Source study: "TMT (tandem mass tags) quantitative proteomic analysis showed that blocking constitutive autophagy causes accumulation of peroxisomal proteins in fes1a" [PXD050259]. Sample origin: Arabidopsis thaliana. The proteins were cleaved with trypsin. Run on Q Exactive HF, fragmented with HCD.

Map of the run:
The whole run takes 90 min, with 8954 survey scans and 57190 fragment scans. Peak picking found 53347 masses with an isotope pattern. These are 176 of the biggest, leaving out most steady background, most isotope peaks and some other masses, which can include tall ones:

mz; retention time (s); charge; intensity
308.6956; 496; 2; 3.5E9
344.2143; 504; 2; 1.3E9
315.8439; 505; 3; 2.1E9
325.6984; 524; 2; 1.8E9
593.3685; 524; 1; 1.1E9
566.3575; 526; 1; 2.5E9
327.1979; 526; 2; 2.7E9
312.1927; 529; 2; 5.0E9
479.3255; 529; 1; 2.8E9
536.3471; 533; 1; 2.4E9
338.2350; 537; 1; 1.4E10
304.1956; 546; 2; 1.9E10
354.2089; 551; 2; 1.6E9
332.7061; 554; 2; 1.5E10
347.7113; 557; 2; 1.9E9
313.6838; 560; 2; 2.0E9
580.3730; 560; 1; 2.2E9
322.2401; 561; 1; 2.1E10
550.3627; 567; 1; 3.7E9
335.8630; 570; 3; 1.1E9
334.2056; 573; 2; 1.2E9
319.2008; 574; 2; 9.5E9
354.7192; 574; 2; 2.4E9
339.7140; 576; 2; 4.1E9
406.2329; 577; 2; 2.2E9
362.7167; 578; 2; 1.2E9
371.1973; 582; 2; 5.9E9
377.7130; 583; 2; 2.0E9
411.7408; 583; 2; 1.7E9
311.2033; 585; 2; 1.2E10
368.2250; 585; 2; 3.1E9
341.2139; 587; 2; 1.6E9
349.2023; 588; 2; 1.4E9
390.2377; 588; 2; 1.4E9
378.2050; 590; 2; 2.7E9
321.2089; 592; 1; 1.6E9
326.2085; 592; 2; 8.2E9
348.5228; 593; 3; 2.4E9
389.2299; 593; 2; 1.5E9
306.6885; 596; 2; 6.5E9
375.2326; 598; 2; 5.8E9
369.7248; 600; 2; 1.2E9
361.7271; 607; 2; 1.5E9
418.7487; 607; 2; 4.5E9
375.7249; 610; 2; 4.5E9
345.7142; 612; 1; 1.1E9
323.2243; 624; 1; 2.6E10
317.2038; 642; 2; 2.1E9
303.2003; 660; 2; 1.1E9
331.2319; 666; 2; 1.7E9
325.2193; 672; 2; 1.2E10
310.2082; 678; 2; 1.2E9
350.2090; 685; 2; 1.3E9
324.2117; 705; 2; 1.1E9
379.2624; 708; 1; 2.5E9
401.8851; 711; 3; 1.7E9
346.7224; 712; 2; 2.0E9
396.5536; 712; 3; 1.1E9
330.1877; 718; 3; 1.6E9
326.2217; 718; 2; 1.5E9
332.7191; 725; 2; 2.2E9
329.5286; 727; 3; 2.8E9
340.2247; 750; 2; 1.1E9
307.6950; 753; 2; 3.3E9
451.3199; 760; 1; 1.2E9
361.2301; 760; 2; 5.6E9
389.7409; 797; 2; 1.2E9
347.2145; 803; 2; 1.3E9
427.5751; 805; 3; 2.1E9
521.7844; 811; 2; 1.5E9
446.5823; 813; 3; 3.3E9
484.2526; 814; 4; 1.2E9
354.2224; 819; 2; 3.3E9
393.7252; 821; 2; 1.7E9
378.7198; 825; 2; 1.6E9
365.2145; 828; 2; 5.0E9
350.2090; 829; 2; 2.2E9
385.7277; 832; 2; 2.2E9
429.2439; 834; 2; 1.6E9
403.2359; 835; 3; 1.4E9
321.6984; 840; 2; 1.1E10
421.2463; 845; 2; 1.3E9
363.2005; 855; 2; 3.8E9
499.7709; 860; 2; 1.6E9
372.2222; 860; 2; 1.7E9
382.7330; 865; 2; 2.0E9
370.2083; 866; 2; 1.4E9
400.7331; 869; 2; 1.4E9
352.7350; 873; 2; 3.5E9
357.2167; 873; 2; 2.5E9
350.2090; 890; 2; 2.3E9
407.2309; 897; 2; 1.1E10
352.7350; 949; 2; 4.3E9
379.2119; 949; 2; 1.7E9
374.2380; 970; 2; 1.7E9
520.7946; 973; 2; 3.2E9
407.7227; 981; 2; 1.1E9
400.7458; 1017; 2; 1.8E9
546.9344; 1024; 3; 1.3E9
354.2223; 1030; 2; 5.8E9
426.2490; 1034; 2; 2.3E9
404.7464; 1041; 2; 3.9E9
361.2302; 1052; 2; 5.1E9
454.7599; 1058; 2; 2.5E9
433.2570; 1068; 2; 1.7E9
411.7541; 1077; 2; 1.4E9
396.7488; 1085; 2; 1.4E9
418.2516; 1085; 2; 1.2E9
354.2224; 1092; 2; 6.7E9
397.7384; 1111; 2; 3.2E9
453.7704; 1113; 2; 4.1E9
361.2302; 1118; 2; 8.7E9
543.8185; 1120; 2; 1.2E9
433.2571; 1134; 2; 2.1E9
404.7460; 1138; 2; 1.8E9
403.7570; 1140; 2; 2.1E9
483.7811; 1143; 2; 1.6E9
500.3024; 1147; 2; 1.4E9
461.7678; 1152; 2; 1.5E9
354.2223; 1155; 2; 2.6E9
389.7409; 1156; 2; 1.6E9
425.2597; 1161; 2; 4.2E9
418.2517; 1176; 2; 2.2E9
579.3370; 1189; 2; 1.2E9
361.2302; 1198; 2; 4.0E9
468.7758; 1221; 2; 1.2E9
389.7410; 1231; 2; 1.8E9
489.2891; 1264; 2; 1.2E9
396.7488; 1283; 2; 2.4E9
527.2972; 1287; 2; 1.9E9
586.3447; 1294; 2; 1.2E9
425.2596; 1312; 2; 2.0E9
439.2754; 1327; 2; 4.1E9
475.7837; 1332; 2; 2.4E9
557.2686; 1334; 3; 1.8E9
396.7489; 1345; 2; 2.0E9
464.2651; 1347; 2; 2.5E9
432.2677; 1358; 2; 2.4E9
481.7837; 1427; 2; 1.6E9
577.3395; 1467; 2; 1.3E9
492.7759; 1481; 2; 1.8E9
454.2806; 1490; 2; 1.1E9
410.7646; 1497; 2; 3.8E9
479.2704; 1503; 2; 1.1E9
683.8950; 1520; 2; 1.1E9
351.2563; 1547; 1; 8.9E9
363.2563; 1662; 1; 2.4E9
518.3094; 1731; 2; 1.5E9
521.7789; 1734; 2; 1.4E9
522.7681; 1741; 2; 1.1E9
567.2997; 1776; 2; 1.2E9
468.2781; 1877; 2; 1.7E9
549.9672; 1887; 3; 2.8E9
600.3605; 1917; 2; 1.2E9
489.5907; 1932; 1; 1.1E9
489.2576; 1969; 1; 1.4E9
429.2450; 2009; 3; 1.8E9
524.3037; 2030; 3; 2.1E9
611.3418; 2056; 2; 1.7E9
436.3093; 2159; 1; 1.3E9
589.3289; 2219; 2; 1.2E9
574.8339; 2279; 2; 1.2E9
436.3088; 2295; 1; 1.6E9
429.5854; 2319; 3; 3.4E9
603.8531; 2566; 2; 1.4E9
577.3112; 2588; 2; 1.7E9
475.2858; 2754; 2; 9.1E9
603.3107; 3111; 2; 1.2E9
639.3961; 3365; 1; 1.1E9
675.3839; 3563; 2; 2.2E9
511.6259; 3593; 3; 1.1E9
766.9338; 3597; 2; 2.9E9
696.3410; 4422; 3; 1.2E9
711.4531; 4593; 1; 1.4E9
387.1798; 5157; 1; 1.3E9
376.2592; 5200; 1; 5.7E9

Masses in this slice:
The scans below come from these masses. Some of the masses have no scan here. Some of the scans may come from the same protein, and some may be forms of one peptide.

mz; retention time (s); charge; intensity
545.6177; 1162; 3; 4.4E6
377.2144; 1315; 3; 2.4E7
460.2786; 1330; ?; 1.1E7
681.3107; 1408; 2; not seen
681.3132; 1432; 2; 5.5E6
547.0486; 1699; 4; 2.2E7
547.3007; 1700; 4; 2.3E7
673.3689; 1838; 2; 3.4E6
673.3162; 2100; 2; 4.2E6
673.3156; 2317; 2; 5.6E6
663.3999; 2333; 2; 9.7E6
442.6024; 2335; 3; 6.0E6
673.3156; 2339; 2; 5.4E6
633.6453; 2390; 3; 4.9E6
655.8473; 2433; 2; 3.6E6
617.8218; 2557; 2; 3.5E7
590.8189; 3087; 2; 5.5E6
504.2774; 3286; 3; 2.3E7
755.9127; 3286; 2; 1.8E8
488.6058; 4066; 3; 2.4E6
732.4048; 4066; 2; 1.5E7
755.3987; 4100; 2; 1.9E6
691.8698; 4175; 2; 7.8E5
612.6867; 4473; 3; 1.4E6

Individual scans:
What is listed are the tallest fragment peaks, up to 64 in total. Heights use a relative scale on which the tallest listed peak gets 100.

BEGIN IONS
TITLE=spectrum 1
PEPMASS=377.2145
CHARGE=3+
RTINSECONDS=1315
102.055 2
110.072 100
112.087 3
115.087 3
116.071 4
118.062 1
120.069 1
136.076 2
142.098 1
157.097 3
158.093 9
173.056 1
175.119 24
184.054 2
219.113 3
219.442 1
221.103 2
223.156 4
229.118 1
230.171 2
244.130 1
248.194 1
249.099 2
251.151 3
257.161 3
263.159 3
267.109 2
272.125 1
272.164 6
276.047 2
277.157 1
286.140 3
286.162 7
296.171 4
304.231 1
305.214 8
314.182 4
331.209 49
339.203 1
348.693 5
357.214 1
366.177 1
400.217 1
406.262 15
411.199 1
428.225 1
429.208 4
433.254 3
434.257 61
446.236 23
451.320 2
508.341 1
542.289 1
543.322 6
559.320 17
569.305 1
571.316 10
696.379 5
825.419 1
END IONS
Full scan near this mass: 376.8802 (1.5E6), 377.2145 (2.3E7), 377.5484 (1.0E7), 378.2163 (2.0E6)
Marked peaks: y1 +R = 175.119, y3 +GV = 331.209, y4 +D = 446.236, y5 +L = 559.320, y6 +H = 696.379, y6^2 = 348.693, b1 +[+304.2071]-E = 434.257, b2 +H = 571.316, b2^2 = 286.162, b4^2 +LD = 400.217, y1-NH3 = 158.093, y2-NH3 = 257.161, y3-NH3 = 314.182, y4-H2O = 428.225, y4-NH3 = 429.208, y5-NH3 = 542.289, b2-H2O^2 = 277.157, a1 = 406.262, a2 = 543.322, internal GV = 157.097, internal DG = 173.056, internal HL-CO = 223.156, internal LD = 229.118, internal HL = 251.151, internal DGV = 272.125, internal LDG = 286.140, internal HLD = 366.177, immonium E = 102.055, immonium H = 110.072, immonium R-NH3 = 112.087, tag ion = 305.214
ID: [+304.2071]-EHLDGVR
Certainty: almost certain
Could also be: nothing close
From: Phragmoplastin DRP1A (DRP1A, P42697)

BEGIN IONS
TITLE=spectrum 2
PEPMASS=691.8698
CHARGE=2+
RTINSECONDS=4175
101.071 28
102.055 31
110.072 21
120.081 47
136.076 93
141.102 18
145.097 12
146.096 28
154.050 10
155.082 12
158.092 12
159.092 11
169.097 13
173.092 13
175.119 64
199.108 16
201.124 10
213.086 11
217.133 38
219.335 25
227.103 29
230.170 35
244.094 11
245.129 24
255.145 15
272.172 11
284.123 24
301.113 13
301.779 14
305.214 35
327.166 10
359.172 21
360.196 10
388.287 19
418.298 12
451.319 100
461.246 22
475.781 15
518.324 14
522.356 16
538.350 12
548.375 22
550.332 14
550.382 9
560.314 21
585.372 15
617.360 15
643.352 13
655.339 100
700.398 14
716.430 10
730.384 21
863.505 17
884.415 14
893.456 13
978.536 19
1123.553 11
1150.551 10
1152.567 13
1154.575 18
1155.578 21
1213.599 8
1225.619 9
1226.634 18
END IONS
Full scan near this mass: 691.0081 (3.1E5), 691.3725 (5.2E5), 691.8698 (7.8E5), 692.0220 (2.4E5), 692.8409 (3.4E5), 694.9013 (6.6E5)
Marked peaks: y1 +R = 175.119, y2 +P = 272.172, y5 +SLL = 585.372, y6 +D = 700.398, y1-NH3 = 158.092, y2-NH3 = 255.145, immonium F = 120.081, tag ion = 305.214
ID: [+304.2071]-DFDDSLLPR picked at isotope +1
Certainty: more likely than not
Could also be: nothing close
From: RNA polymerase II C-terminal domain phosphatase-like 1 (CPL1, Q5YDB6), if the peptide is right

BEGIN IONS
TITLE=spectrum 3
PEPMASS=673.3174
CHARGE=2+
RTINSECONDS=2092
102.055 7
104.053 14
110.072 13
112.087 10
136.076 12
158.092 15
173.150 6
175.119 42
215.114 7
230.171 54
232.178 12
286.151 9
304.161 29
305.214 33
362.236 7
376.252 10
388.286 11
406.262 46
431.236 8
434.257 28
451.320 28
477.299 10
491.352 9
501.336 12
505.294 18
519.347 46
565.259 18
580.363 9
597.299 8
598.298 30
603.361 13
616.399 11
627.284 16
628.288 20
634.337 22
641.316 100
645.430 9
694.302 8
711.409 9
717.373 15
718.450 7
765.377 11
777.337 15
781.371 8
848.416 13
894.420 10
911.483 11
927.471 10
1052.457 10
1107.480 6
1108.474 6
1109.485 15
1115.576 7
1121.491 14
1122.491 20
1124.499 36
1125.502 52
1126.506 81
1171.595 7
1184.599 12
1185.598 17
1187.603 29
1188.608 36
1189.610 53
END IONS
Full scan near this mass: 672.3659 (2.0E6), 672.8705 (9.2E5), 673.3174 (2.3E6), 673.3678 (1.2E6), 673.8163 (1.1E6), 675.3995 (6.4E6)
Marked peaks: y1 +R = 175.119, y5 = 565.259, y6 +E = 694.302, b1 +[+304.2071]-A = 376.252, b2 +E = 505.294, b4 +M[+15.9949]E = 781.371, y1-NH3 = 158.092, y2-NH3 = 215.114, y3-NH3 = 286.151, y7-CH4SO = 777.337, b4-CH4SO = 717.373, b5-CH4SO = 848.416, a2 = 477.299, precursor-CH4SO^2 = 641.316, immonium E = 102.055, immonium M = 104.053, immonium R-NH3 = 112.087, tag ion = 305.214
ID: [+304.2071]-AEM[+15.9949]EMMAGR
Certainty: highly likely
Could also be: nothing close
From: Aspartate aminotransferase, chloroplastic (ASP5, P46248)

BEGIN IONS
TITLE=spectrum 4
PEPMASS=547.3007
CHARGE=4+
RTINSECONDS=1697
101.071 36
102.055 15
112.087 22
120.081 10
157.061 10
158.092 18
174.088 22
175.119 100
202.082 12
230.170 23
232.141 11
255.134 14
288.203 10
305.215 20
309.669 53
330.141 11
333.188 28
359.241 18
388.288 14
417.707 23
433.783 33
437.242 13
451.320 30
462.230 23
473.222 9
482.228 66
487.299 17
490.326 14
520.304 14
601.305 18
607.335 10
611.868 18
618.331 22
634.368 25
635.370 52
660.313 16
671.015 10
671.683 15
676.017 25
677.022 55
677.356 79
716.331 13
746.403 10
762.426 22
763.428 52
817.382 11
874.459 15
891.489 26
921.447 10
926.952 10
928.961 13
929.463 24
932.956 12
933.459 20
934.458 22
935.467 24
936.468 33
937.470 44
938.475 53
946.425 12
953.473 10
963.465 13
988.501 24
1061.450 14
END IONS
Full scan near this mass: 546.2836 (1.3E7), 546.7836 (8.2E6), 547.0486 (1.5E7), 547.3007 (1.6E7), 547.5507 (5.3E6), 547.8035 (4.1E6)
Marked peaks: y1 +R = 175.119, y2 +G = 232.141, y3 +T = 333.188, y4 +E = 462.230, y5 +R = 618.331, y5^2 = 309.669, y7^2 +TD = 417.707, y8^2 +E = 482.228, y11^2 +IQD = 660.313, b2^2 +[+304.2071]-K[+304.2071]E = 433.783, b3^2 +I = 490.326, b5^2 +QD = 611.868, y1-NH3 = 158.092, y5-NH3 = 601.305, y6-NH3 = 716.331, y7-NH3 = 817.382, y8-NH3 = 946.425, y8-H2O^2 = 473.222, y9-NH3 = 1061.450, immonium Q = 101.071, immonium E = 102.055, immonium R-NH3 = 112.087, tag ion = 305.215
ID: [+304.2071]-K[+304.2071]EIQDETDRETGR picked at isotope +1
Certainty: almost certain
Could also be: nothing close
From: Phragmoplastin DRP1A (DRP1A, P42697)

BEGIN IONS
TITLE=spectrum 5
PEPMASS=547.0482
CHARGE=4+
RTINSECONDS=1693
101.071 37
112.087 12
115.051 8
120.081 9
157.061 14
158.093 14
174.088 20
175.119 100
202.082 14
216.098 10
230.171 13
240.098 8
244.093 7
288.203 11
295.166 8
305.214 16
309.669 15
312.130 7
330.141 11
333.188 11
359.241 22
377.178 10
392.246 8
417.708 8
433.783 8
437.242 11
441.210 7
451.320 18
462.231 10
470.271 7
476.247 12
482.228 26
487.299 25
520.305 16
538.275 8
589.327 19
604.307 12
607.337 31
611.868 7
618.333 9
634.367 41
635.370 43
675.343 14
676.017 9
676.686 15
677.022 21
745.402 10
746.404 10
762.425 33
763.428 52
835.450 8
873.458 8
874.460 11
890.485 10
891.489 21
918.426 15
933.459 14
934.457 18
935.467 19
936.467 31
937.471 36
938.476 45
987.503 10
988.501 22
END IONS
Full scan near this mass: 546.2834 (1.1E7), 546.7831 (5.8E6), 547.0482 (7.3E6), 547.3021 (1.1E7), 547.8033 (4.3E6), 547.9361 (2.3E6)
Marked peaks: y1 +R = 175.119, y3 +TG = 333.188, y4 +E = 462.231, y5 +R = 618.333, y5^2 = 309.669, y7^2 +TD = 417.708, y8^2 +E = 482.228, b2^2 +[+304.2071]-K[+304.2071]E = 433.783, b5^2 +IQD = 611.868, y1-NH3 = 158.093, immonium Q = 101.071, immonium R-NH3 = 112.087, tag ion = 305.214
ID: [+304.2071]-K[+304.2071]EIQDETDRETGR
Certainty: almost certain
Could also be: nothing close
From: Phragmoplastin DRP1A (DRP1A, P42697)
Looks chimeric with: [+304.2071]-SQSIDQAQVSDR, charge 3, m/z 546.62; its peaks: y3 = 377.178, y4 = 476.247, b2 = 520.305, y5 = 604.307, b3 = 607.337, y6 = 675.343, b5 = 835.450, y8 = 918.426

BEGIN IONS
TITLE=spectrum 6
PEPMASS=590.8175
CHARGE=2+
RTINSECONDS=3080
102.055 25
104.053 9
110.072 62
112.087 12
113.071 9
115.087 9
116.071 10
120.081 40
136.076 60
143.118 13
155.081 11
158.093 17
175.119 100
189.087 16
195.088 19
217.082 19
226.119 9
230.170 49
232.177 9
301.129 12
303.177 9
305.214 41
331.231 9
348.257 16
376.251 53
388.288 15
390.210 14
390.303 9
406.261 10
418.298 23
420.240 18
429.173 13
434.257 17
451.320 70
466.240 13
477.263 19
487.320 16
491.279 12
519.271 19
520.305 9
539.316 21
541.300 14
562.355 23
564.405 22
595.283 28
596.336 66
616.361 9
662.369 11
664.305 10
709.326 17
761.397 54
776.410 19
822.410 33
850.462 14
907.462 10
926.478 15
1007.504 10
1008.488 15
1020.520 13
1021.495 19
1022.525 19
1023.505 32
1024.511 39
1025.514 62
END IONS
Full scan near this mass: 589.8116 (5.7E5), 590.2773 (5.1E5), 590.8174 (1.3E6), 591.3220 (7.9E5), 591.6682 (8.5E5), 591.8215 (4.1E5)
Marked peaks: y1 +R = 175.119, y4 +NMV = 519.271, y6 +IE = 761.397, b1 +[+304.2071]-D = 420.240, b3 +IE = 662.369, b4 +N = 776.410, y1-NH3 = 158.093, immonium E = 102.055, immonium M = 104.053, immonium R-NH3 = 112.087, tag ion = 305.214
ID: [+304.2071]-DIENMVR
Certainty: almost certain
Could also be: nothing close
From: Phragmoplastin DRP1A (DRP1A, P42697) (or a close relative)

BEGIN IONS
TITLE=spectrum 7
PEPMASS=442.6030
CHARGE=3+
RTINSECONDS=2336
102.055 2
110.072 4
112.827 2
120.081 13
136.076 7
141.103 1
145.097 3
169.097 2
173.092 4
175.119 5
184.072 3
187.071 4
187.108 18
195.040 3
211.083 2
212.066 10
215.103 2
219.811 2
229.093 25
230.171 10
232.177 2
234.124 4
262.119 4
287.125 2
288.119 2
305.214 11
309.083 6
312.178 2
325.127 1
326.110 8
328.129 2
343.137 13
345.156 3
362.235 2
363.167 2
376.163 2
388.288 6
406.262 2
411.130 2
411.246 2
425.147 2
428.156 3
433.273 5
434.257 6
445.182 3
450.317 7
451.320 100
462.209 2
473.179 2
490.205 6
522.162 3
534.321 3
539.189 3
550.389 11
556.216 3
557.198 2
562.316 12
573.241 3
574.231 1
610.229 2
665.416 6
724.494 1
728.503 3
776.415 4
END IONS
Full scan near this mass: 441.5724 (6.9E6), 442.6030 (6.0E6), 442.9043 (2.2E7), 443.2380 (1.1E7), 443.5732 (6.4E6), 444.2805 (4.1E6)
Marked peaks: y1 +K[+304.2071] = 451.320, y2 +V = 550.389, y3 +D = 665.416, b1 +[+304.2071]-G = 362.235, b2 +A = 433.273, b3 +E = 562.316, b5 +VD = 776.415, a3 = 534.321, immonium E = 102.055, tag ion = 305.214
ID: [+304.2071]-GAEVDVK[+304.2071]
Certainty: highly likely
Could also be: nothing close
From: Rubredoxin family protein (AN1_LOCUS22495, A0A5S9Y595)

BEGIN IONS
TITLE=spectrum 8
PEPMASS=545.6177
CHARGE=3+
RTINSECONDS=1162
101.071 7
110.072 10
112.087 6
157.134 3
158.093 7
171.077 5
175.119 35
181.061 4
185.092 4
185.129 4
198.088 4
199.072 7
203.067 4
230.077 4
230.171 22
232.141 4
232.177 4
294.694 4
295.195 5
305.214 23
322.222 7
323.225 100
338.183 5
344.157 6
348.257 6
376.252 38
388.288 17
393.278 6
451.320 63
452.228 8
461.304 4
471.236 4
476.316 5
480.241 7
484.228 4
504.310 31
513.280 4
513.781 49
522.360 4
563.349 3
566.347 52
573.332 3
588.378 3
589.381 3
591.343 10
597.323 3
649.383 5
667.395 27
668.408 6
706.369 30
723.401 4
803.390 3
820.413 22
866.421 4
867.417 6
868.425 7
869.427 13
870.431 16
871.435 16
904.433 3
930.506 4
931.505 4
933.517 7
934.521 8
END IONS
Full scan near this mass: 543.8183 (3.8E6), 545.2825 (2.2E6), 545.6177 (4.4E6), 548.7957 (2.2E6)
Marked peaks: y1 +K[+304.2071] = 451.320, y2 +D = 566.347, y3 +T = 667.395, b1 +[+304.2071]-A = 376.252, b2 +Q = 504.310, b3 +S = 591.343, b4 +D = 706.369, b5 +N = 820.413, y3-H2O = 649.383, b3-H2O = 573.332, b5-NH3 = 803.390, a1 = 348.257, a2 = 476.316, a3 = 563.349, immonium Q = 101.071, tag ion = 305.214
ID: [+304.2071]-AQSDNM[+15.9949]TDK[+304.2071] picked at isotope +1
Certainty: almost certain
Could also be: nothing close
From: Aspartate aminotransferase, chloroplastic (ASP5, P46248)

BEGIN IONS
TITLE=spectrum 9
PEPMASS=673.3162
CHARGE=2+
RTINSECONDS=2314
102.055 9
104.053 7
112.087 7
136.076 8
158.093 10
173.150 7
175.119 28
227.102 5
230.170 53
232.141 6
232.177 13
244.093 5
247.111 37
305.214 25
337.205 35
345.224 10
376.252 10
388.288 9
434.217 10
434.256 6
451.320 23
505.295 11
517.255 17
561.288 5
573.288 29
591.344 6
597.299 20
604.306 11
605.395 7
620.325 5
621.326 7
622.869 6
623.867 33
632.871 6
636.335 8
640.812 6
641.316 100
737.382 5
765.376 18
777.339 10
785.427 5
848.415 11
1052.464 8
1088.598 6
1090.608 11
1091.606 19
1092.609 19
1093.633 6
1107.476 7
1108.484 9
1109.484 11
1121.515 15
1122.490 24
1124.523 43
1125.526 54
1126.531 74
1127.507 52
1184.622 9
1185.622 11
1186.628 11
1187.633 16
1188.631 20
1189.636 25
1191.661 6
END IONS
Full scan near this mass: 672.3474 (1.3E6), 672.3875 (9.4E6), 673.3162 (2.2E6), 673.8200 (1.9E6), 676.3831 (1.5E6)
Same precursor as scan 3, but 4 min later. A modification may sit on another residue here, which would move the fragments between the two sites. The peaks in common include scan 3's b1, b2 and y1.
Marked peaks: y1 +R = 175.119, y2 +G = 232.141, y4 +MA = 434.217, b1 +[+304.2071]-A = 376.252, b2 +E = 505.295, b3 +M = 636.335, b4 +E = 765.376, y1-NH3 = 158.093, y5-CH4SO = 517.255, y7-CH4SO = 777.339, b5-CH4SO = 848.415, a4 = 737.382, precursor-CH4SO^2 = 641.316, immonium E = 102.055, immonium M = 104.053, immonium R-NH3 = 112.087, tag ion = 305.214
ID: [+304.2071]-AEMEM[+15.9949]MAGR
Certainty: more likely than not
Could also be: [+304.2071]-AEMEMM[+15.9949]AGR - less likely
From: Aspartate aminotransferase, chloroplastic (ASP5, P46248)

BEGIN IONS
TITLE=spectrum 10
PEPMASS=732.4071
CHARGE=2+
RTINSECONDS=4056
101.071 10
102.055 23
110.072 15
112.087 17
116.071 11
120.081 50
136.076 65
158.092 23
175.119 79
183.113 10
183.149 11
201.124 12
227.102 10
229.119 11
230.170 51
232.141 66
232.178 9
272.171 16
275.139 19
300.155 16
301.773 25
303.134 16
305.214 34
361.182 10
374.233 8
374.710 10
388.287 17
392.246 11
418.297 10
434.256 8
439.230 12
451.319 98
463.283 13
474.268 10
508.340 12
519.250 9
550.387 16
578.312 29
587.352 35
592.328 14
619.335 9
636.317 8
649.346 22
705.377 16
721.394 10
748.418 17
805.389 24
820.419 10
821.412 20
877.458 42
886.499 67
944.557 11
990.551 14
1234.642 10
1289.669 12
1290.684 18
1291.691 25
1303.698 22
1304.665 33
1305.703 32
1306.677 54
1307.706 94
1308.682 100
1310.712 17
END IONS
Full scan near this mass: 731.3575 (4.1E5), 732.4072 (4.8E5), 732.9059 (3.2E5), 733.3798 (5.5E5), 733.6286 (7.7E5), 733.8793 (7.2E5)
Marked peaks: y1 +R = 175.119, y2 +G = 232.141, y3 +E = 361.182, y4 +L = 474.268, y5 +I = 587.352, y8 +AVE = 886.499, b2 +[+304.2071]-GT = 463.283, b3 +D = 578.312, b4 +A = 649.346, b5 +V = 748.418, b6 +E = 877.458, b7 +I = 990.551, y1-NH3 = 158.092, internal AVE = 300.155, immonium E = 102.055, immonium R-NH3 = 112.087, tag ion = 305.214
ID: [+304.2071]-GTDAVEILEGR
Certainty: almost certain
Could also be: nothing close
From: Phragmoplastin DRP1A (DRP1A, P42697)

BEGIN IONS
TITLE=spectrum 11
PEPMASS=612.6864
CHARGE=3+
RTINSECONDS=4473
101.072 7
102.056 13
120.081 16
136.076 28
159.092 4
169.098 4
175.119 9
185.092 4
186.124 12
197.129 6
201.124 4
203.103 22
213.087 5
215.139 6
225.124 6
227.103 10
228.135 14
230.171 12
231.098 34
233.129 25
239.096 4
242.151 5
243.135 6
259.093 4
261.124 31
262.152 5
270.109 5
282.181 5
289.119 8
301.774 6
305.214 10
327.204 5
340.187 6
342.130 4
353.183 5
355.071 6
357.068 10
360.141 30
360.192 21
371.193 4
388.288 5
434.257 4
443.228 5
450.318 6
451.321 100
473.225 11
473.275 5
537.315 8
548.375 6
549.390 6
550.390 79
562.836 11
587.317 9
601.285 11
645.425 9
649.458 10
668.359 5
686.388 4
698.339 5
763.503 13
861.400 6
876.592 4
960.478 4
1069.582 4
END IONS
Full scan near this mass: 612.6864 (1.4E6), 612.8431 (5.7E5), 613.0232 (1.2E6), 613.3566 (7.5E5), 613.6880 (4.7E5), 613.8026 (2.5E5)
Marked peaks: y1 +K[+304.2071] = 451.321, y2 +V = 550.390, y3 +V = 649.458, y4 +N = 763.503, y5 +L = 876.592, b2 +TE = 231.098, b3 +E = 360.141, b4 +L = 473.225, b5 +Q = 601.285, b6 +P = 698.339, b7 +Y = 861.400, b8 +V = 960.478, b2-H2O = 213.087, b3-H2O = 342.130, a2 = 203.103, internal EL-CO = 215.139, internal EL-H2O = 225.124, internal LN = 228.135, internal PY-CO = 233.129, internal LQ = 242.151, internal EL = 243.135, internal EE = 259.093, internal PY = 261.124, internal VLN = 327.204, internal ELQ-H2O = 353.183, internal PYV = 360.192, internal ELQ = 371.193, internal PYVL = 473.275, internal PYVLN = 587.317, internal PYVLNV = 686.388, immonium Q = 101.072, immonium E = 102.056, immonium Y = 136.076, tag ion = 305.214
ID: TEELQPYVLNVVK[+304.2071]
Certainty: almost certain
Could also be: nothing close
From: Aspartate aminotransferase, chloroplastic (ASP5, P46248)

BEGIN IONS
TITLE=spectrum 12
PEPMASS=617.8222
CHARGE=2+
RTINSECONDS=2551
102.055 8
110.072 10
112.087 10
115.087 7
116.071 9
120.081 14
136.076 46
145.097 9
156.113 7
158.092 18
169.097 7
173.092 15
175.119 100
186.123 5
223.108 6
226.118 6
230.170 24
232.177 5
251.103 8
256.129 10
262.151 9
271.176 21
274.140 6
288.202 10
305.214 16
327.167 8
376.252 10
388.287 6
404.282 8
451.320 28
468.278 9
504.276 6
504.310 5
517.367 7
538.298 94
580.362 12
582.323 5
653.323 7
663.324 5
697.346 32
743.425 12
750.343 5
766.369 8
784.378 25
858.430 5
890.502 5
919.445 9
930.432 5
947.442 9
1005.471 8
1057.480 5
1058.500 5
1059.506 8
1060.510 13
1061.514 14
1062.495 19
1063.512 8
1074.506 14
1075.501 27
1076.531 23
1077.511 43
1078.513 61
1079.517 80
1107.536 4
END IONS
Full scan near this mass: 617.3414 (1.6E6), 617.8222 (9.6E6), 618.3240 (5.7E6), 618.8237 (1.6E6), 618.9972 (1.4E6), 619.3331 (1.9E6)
Marked peaks: y1 +R = 175.119, y2 +L = 288.202, y4 +SY = 538.298, y5 +D = 653.323, y5^2 = 327.167, b1 +[+304.2071]-Y = 468.278, b2 +N = 582.323, b3 +D = 697.346, b4 +S = 784.378, b5 +Y = 947.442, y1-NH3 = 158.092, y2-NH3 = 271.176, y6-NH3 = 750.343, b4-H2O = 766.369, a5 = 919.445, immonium R-NH3 = 112.087, immonium Y = 136.076, tag ion = 305.214
ID: [+304.2071]-YNDSYLR
Certainty: almost certain
Could also be: nothing close
From: Phragmoplastin DRP1A (DRP1A, P42697)

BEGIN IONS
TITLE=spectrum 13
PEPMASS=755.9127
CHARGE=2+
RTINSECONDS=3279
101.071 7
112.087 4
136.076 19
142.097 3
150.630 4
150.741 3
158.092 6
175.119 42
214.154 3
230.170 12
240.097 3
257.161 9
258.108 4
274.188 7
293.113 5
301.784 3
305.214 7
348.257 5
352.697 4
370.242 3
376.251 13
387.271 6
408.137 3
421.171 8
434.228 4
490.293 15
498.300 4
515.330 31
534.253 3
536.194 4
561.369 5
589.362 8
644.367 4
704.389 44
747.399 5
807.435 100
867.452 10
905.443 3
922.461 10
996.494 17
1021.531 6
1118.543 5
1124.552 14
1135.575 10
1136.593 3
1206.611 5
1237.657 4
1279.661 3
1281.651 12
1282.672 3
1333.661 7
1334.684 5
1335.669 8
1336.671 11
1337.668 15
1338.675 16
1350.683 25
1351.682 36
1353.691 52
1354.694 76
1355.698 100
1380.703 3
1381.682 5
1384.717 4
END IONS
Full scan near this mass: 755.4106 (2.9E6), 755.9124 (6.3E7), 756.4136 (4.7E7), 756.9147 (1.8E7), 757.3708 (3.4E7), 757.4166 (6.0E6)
Marked peaks: y1 +R = 175.119, y2 +V = 274.188, y3 +I = 387.271, y4 +Q = 515.330, y5 +E = 644.367, y6 +Y = 807.435, y7 +D = 922.461, y8 +V = 1021.531, y9 +N = 1135.575, b1 +[+304.2071]-A = 376.251, b2 +N = 490.293, b3 +V = 589.362, b4 +D = 704.389, b5 +Y = 867.452, b6 +E = 996.494, b7 +Q = 1124.552, y1-NH3 = 158.092, y2-NH3 = 257.161, y3-NH3 = 370.242, y4-NH3 = 498.300, y7-NH3 = 905.443, y9-NH3 = 1118.543, a1 = 348.257, a3 = 561.369, precursor-NH3^2 = 747.399, internal EQ-H2O = 240.097, internal EQ = 258.108, internal YE = 293.113, internal DYE = 408.137, internal YEQ = 421.171, internal YEQI = 534.253, internal DYEQ = 536.194, immonium Q = 101.071, immonium R-NH3 = 112.087, immonium Y = 136.076, tag ion = 305.214
ID: [+304.2071]-ANVDYEQIVR
Certainty: almost certain
Could also be: nothing close
From: S-adenosylmethionine synthase 4 (METK4, Q9LUT2)

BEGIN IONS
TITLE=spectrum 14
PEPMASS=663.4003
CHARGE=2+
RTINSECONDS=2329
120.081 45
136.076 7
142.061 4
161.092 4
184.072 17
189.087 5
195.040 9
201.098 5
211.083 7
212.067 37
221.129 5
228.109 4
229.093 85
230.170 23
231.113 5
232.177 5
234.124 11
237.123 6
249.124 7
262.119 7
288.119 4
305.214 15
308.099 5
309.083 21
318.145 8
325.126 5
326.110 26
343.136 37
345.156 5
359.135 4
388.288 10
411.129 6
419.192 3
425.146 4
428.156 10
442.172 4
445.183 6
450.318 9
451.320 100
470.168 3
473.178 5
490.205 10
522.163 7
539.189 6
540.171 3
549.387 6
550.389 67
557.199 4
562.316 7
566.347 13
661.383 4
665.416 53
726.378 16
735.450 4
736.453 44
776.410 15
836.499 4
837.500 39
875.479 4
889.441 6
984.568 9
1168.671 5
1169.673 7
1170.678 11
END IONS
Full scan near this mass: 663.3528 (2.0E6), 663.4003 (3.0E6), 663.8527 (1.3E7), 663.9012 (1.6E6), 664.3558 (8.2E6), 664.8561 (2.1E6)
Same neutral mass and time as scan 7, whose b3, b5, y2 and y3 are here too. So this is probably the same peptide, although on its own this scan gives no match.
Marked peaks: none made
ID: unassigned

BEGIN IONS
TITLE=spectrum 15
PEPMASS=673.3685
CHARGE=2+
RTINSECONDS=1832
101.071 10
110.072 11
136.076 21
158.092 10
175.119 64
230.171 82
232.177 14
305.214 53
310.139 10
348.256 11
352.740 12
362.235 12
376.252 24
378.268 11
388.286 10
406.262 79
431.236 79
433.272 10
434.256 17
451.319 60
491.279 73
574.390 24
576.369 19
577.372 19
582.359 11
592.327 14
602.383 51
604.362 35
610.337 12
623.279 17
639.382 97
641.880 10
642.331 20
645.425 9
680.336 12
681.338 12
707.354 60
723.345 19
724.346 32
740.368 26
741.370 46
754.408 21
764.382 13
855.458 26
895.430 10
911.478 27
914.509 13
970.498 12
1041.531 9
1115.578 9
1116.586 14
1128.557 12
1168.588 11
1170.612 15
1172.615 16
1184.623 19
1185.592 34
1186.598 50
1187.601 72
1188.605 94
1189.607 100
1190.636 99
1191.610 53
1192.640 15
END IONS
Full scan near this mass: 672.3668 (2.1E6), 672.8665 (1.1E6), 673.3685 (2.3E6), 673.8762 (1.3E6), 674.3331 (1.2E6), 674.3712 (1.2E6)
Marked peaks: y1 +K[+304.2071] = 451.319, y2 +M = 582.359, y3 +G = 639.382, y4 +N[+0.9840] = 754.408, y5 +T = 855.458, b1 +[+304.2071]-A = 376.252, b2 +D = 491.279, b3 +T = 592.327, b4 +N[+0.9840] = 707.354, b5 +G = 764.382, a1 = 348.256, tag ion = 305.214
ID: [+304.2071]-ADTN[+0.9840]GMK[+304.2071]
Certainty: almost certain
Could also be: nothing close
From: Aspartate aminotransferase, chloroplastic (ASP5, P46248)

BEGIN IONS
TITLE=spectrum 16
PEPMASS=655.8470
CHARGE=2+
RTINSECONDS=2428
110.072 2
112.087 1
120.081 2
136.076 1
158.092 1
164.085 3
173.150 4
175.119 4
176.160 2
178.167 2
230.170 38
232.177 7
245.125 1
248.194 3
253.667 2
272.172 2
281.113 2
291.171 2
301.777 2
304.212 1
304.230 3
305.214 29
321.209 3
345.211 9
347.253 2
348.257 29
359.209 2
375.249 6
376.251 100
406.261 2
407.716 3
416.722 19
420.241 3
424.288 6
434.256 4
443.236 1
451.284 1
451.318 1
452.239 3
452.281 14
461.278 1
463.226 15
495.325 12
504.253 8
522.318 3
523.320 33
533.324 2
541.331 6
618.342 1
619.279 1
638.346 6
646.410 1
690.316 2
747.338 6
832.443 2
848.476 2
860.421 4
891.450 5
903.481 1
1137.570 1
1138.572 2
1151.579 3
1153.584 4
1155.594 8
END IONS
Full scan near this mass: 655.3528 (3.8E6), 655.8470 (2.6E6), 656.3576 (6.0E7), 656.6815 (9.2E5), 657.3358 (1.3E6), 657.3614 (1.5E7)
Marked peaks: y1 +R = 175.119, y5 = 463.226, y9 = 891.450, b1 +[+304.2071]-D = 420.241, b2 +I = 533.324, b3 +L = 646.410, y1-NH3 = 158.092, y2-NH3 = 245.125, y6-NH3^2 = 281.113, immonium R-NH3 = 112.087, tag ion = 305.214
ID: [+304.2071]-DILSDGGSSR
Certainty: highly likely
Could also be: nothing close
From: Kinesin-like protein KIN-14J (KIN14J, B3H6Z8)

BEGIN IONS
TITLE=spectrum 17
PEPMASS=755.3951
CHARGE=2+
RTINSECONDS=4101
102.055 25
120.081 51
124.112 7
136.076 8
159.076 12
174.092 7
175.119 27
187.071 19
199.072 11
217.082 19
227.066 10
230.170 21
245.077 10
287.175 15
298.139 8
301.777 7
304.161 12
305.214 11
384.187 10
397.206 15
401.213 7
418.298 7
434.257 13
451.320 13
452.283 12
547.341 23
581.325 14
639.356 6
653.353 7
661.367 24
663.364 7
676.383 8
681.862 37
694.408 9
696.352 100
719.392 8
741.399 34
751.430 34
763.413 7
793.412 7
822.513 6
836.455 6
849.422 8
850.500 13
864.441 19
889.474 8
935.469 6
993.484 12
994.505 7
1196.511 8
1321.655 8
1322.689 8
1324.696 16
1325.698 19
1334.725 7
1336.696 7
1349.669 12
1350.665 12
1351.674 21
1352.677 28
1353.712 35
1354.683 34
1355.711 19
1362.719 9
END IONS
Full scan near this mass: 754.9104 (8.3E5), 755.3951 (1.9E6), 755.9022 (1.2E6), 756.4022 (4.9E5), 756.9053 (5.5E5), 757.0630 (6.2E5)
Marked peaks: y1 +R = 175.119, y2 +E = 304.161, y3 +P = 401.213, y5 +FL = 661.367, y7 +LD = 889.474, b5 = 849.422, y3-NH3 = 384.187, immonium E = 102.055, immonium F = 120.081, tag ion = 305.214
ID: [+304.2071]-NSDLDFLPER
Certainty: highly likely
Could also be: nothing close
From: RNA polymerase II C-terminal domain phosphatase-like 1 (CPL1, Q5YDB6)

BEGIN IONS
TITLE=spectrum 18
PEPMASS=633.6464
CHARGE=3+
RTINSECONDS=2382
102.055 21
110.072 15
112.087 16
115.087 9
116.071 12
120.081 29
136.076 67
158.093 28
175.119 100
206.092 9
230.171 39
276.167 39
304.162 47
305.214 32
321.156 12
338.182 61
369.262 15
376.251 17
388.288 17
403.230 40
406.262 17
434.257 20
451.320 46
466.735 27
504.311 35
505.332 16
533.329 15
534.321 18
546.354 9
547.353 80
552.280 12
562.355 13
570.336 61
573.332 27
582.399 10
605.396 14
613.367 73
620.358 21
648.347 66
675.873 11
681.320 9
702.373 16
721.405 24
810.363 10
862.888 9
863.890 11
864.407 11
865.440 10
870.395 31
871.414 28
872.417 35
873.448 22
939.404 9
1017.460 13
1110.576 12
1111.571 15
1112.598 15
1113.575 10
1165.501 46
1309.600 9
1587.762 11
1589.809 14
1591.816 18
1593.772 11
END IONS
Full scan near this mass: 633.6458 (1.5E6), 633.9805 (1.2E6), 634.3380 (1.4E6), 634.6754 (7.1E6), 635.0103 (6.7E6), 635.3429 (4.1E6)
Marked peaks: y1 +R = 175.119, y2 +Y = 338.182, y7 = 870.395, y8 +F = 1017.460, b1 +[+304.2071]-E = 434.257, y1-NH3 = 158.093, y2-NH3 = 321.156, b2-NH3 = 573.332, b3-NH3 = 702.373, b4-NH3 = 865.440, a1 = 406.262, immonium E = 102.055, immonium R-NH3 = 112.087, immonium F = 120.081, immonium Y = 136.076, tag ion = 305.214
ID: [+304.2071]-EREYFSNTTEYR
Certainty: highly likely
Could also be: nothing close
From: Phragmoplastin DRP1A (DRP1A, P42697)

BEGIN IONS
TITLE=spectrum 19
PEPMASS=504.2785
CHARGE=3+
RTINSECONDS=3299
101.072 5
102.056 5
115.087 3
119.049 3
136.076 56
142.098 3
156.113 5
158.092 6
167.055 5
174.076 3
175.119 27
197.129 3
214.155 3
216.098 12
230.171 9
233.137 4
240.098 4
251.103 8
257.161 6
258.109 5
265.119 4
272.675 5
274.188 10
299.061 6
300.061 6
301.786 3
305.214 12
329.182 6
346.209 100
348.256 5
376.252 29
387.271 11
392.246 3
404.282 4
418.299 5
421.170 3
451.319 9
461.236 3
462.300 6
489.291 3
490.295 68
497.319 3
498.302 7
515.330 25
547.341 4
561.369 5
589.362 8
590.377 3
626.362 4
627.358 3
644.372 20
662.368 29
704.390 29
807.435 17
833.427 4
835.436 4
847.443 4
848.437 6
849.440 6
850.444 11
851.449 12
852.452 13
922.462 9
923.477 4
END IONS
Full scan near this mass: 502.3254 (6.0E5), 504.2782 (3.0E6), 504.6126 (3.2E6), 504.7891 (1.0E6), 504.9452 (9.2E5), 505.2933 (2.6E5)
Same neutral mass as scan 13, in a different charge state and at about the same time. Recurring here: that scan's b4, y1, y2, y3, y4, y5, y6 and y7.
Marked peaks: y1 +R = 175.119, y2 +V = 274.188, y3 +I = 387.271, y4 +Q = 515.330, y5 +E = 644.372, y6 +Y = 807.435, y7 +D = 922.462, b1 +[+304.2071]-A = 376.252, b2 +N = 490.295, b3 +V = 589.362, b4 +D = 704.390, y1-NH3 = 158.092, y2-NH3 = 257.161, y4-H2O = 497.319, y4-NH3 = 498.302, y5-H2O = 626.362, b5-H2O = 849.440, a1 = 348.256, a2 = 462.300, a3 = 561.369, internal EQ-H2O = 240.098, internal EQ = 258.109, internal YEQ = 421.170, immonium Q = 101.072, immonium E = 102.056, immonium Y = 136.076, tag ion = 305.214
ID: [+304.2071]-ANVDYEQIVR
Certainty: almost certain
Could also be: nothing close
From: S-adenosylmethionine synthase 4 (METK4, Q9LUT2)

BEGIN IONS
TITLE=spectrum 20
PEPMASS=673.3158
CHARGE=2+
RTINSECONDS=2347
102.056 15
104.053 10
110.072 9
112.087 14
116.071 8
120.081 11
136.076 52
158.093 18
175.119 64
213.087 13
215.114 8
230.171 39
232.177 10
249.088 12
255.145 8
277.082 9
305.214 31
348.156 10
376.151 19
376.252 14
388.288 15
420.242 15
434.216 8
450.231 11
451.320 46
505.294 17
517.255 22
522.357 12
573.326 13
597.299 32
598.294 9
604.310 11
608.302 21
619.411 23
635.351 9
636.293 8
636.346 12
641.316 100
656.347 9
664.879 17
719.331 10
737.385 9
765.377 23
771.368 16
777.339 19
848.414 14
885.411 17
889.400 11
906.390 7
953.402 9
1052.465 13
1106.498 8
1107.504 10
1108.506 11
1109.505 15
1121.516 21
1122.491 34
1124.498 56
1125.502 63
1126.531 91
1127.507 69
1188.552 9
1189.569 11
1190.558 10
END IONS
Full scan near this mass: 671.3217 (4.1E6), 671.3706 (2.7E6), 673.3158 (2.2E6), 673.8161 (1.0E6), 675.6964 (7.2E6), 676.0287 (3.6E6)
The same precursor as scan 3, but 4 min later. A modification may sit on another residue here, which would move the fragments between the two sites. Shared peaks include that scan's b1, b2 and y1.
Marked peaks: y1 +R = 175.119, y4 +MAG = 434.216, b1 +[+304.2071]-A = 376.252, b2 +E = 505.294, b4 +ME = 765.377, y1-NH3 = 158.093, y2-NH3 = 215.114, y5-CH4SO = 517.255, y7-CH4SO = 777.339, b5-CH4SO = 848.414, a4 = 737.385, precursor-CH4SO^2 = 641.316, immonium E = 102.056, immonium M = 104.053, immonium R-NH3 = 112.087, tag ion = 305.214
ID: [+304.2071]-AEMEM[+15.9949]MAGR
Certainty: highly likely
Could also be: [+304.2071]-AEMEMM[+15.9949]AGR - less likely
From: Aspartate aminotransferase, chloroplastic (ASP5, P46248)

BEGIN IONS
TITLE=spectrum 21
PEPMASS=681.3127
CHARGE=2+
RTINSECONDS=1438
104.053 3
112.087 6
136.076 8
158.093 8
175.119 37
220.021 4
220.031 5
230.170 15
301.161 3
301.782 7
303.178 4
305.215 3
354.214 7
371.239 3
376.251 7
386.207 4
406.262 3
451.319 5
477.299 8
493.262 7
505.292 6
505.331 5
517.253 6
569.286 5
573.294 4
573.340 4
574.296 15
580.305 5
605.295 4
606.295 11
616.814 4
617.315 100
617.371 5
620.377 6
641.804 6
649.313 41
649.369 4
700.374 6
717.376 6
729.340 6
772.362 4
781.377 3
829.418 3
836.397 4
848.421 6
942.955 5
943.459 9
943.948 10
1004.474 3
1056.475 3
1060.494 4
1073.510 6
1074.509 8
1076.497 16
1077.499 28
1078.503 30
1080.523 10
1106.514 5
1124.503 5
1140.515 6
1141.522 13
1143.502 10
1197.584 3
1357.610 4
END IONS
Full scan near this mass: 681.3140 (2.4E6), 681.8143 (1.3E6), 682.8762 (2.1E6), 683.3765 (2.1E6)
Marked peaks: y1 +R = 175.119, y3 +AG = 303.178, b1 +[+304.2071]-A = 376.251, b2 +E = 505.292, b4 +M[+15.9949]E = 781.377, y1-NH3 = 158.093, y5-CH4SO = 517.253, b4-CH4SO = 717.376, b5-CH4SO = 848.421, a2 = 477.299, precursor-CH4SO^2 = 649.313, immonium M = 104.053, immonium R-NH3 = 112.087, tag ion = 305.215
ID: [+304.2071]-AEM[+15.9949]EMM[+15.9949]AGR
Certainty: about even
Could also be: [+304.2071]-AEM[+15.9949]EM[+15.9949]MAGR - about even
From: Aspartate aminotransferase, chloroplastic (ASP5, P46248)

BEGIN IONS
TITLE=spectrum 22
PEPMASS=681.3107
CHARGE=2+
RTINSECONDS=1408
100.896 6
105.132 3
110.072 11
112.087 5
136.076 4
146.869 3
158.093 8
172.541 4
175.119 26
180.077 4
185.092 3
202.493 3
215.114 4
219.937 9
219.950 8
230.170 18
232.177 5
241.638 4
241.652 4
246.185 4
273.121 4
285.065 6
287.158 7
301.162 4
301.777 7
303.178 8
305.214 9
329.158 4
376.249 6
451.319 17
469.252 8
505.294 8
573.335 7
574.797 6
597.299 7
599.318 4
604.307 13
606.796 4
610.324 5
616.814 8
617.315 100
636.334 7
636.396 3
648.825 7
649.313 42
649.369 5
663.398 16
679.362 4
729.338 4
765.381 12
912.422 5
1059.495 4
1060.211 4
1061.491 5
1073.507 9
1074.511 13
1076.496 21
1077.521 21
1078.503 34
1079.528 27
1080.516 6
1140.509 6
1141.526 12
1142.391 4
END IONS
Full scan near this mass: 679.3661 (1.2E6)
Relative to scan 3, this peptide measures about 15.99 Da heavier. Recurring here: that scan's b1, b2 and y1.
Marked peaks: y1 +R = 175.119, y3 +AG = 303.178, b1 +[+304.2071]-A = 376.249, b2 +E = 505.294, b3 +M = 636.334, b4 +E = 765.381, b5 +M[+15.9949] = 912.422, y1-NH3 = 158.093, y2-NH3 = 215.114, precursor-CH4SO^2 = 649.313, immonium R-NH3 = 112.087, tag ion = 305.214
ID: [+304.2071]-AEMEM[+15.9949]M[+15.9949]AGR
Certainty: highly likely
Could also be: nothing close
From: Aspartate aminotransferase, chloroplastic (ASP5, P46248)

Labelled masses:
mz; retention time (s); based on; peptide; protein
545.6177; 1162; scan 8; [+304.2071]-AQSDNM[+15.9949]TDK[+304.2071] picked at isotope +1; ASP5
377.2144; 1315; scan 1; [+304.2071]-EHLDGVR; DRP1A
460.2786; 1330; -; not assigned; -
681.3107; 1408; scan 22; [+304.2071]-AEMEM[+15.9949]M[+15.9949]AGR; ASP5
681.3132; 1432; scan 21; [+304.2071]-AEM[+15.9949]EMM[+15.9949]AGR (site uncertain); ASP5
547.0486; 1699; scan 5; [+304.2071]-K[+304.2071]EIQDETDRETGR; DRP1A
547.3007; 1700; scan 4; [+304.2071]-K[+304.2071]EIQDETDRETGR picked at isotope +1; DRP1A
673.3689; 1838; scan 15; [+304.2071]-ADTN[+0.9840]GMK[+304.2071]; ASP5
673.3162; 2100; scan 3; [+304.2071]-AEM[+15.9949]EMMAGR; ASP5
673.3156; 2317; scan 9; [+304.2071]-AEMEM[+15.9949]MAGR (site uncertain); ASP5
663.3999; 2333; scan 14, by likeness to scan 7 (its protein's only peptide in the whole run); [+304.2071]-GAEVDVK[+304.2071]; Rubredoxin family protein (A0A5S9Y595) (rests on one peptide)
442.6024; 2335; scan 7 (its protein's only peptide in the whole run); [+304.2071]-GAEVDVK[+304.2071]; Rubredoxin family protein (A0A5S9Y595) (rests on one peptide)
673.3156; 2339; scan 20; [+304.2071]-AEMEM[+15.9949]MAGR (site uncertain); ASP5
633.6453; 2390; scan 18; [+304.2071]-EREYFSNTTEYR; DRP1A
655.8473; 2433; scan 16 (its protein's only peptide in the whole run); [+304.2071]-DILSDGGSSR; KIN14J (rests on one peptide)
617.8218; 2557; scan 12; [+304.2071]-YNDSYLR; DRP1A
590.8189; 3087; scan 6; [+304.2071]-DIENMVR; DRP1A (or a close relative)
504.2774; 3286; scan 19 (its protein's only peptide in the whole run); [+304.2071]-ANVDYEQIVR; METK4 (rests on one peptide)
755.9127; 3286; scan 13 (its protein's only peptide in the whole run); [+304.2071]-ANVDYEQIVR; METK4 (rests on one peptide)
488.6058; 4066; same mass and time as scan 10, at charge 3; [+304.2071]-GTDAVEILEGR; DRP1A
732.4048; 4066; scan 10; [+304.2071]-GTDAVEILEGR; DRP1A
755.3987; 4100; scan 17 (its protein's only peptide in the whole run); [+304.2071]-NSDLDFLPER; CPL1 (rests on one peptide)
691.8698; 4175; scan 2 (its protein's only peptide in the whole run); [+304.2071]-DFDDSLLPR picked at isotope +1 (uncertain); CPL1, if the peptide is right (rests on one peptide)
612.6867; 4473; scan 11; TEELQPYVLNVVK[+304.2071]; ASP5

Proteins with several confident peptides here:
- Scans 1, 4, 5, 6, 10, 12 and 18: 6 peptides of Phragmoplastin DRP1A (DRP1A, P42697). These scans cover residues 105-117, 161-167, 219-229, 261-272, 348-354 and 513-519 of its 610 residues. 1 of the peptides could also come from a close relative.
- Scans 3, 8, 9, 11, 15, 20, 21 and 22: 4 peptides of Aspartate aminotransferase, chloroplastic (ASP5, P46248). These scans cover residues 73-79, 89-101, 361-369 and 409-417 of its 453 residues.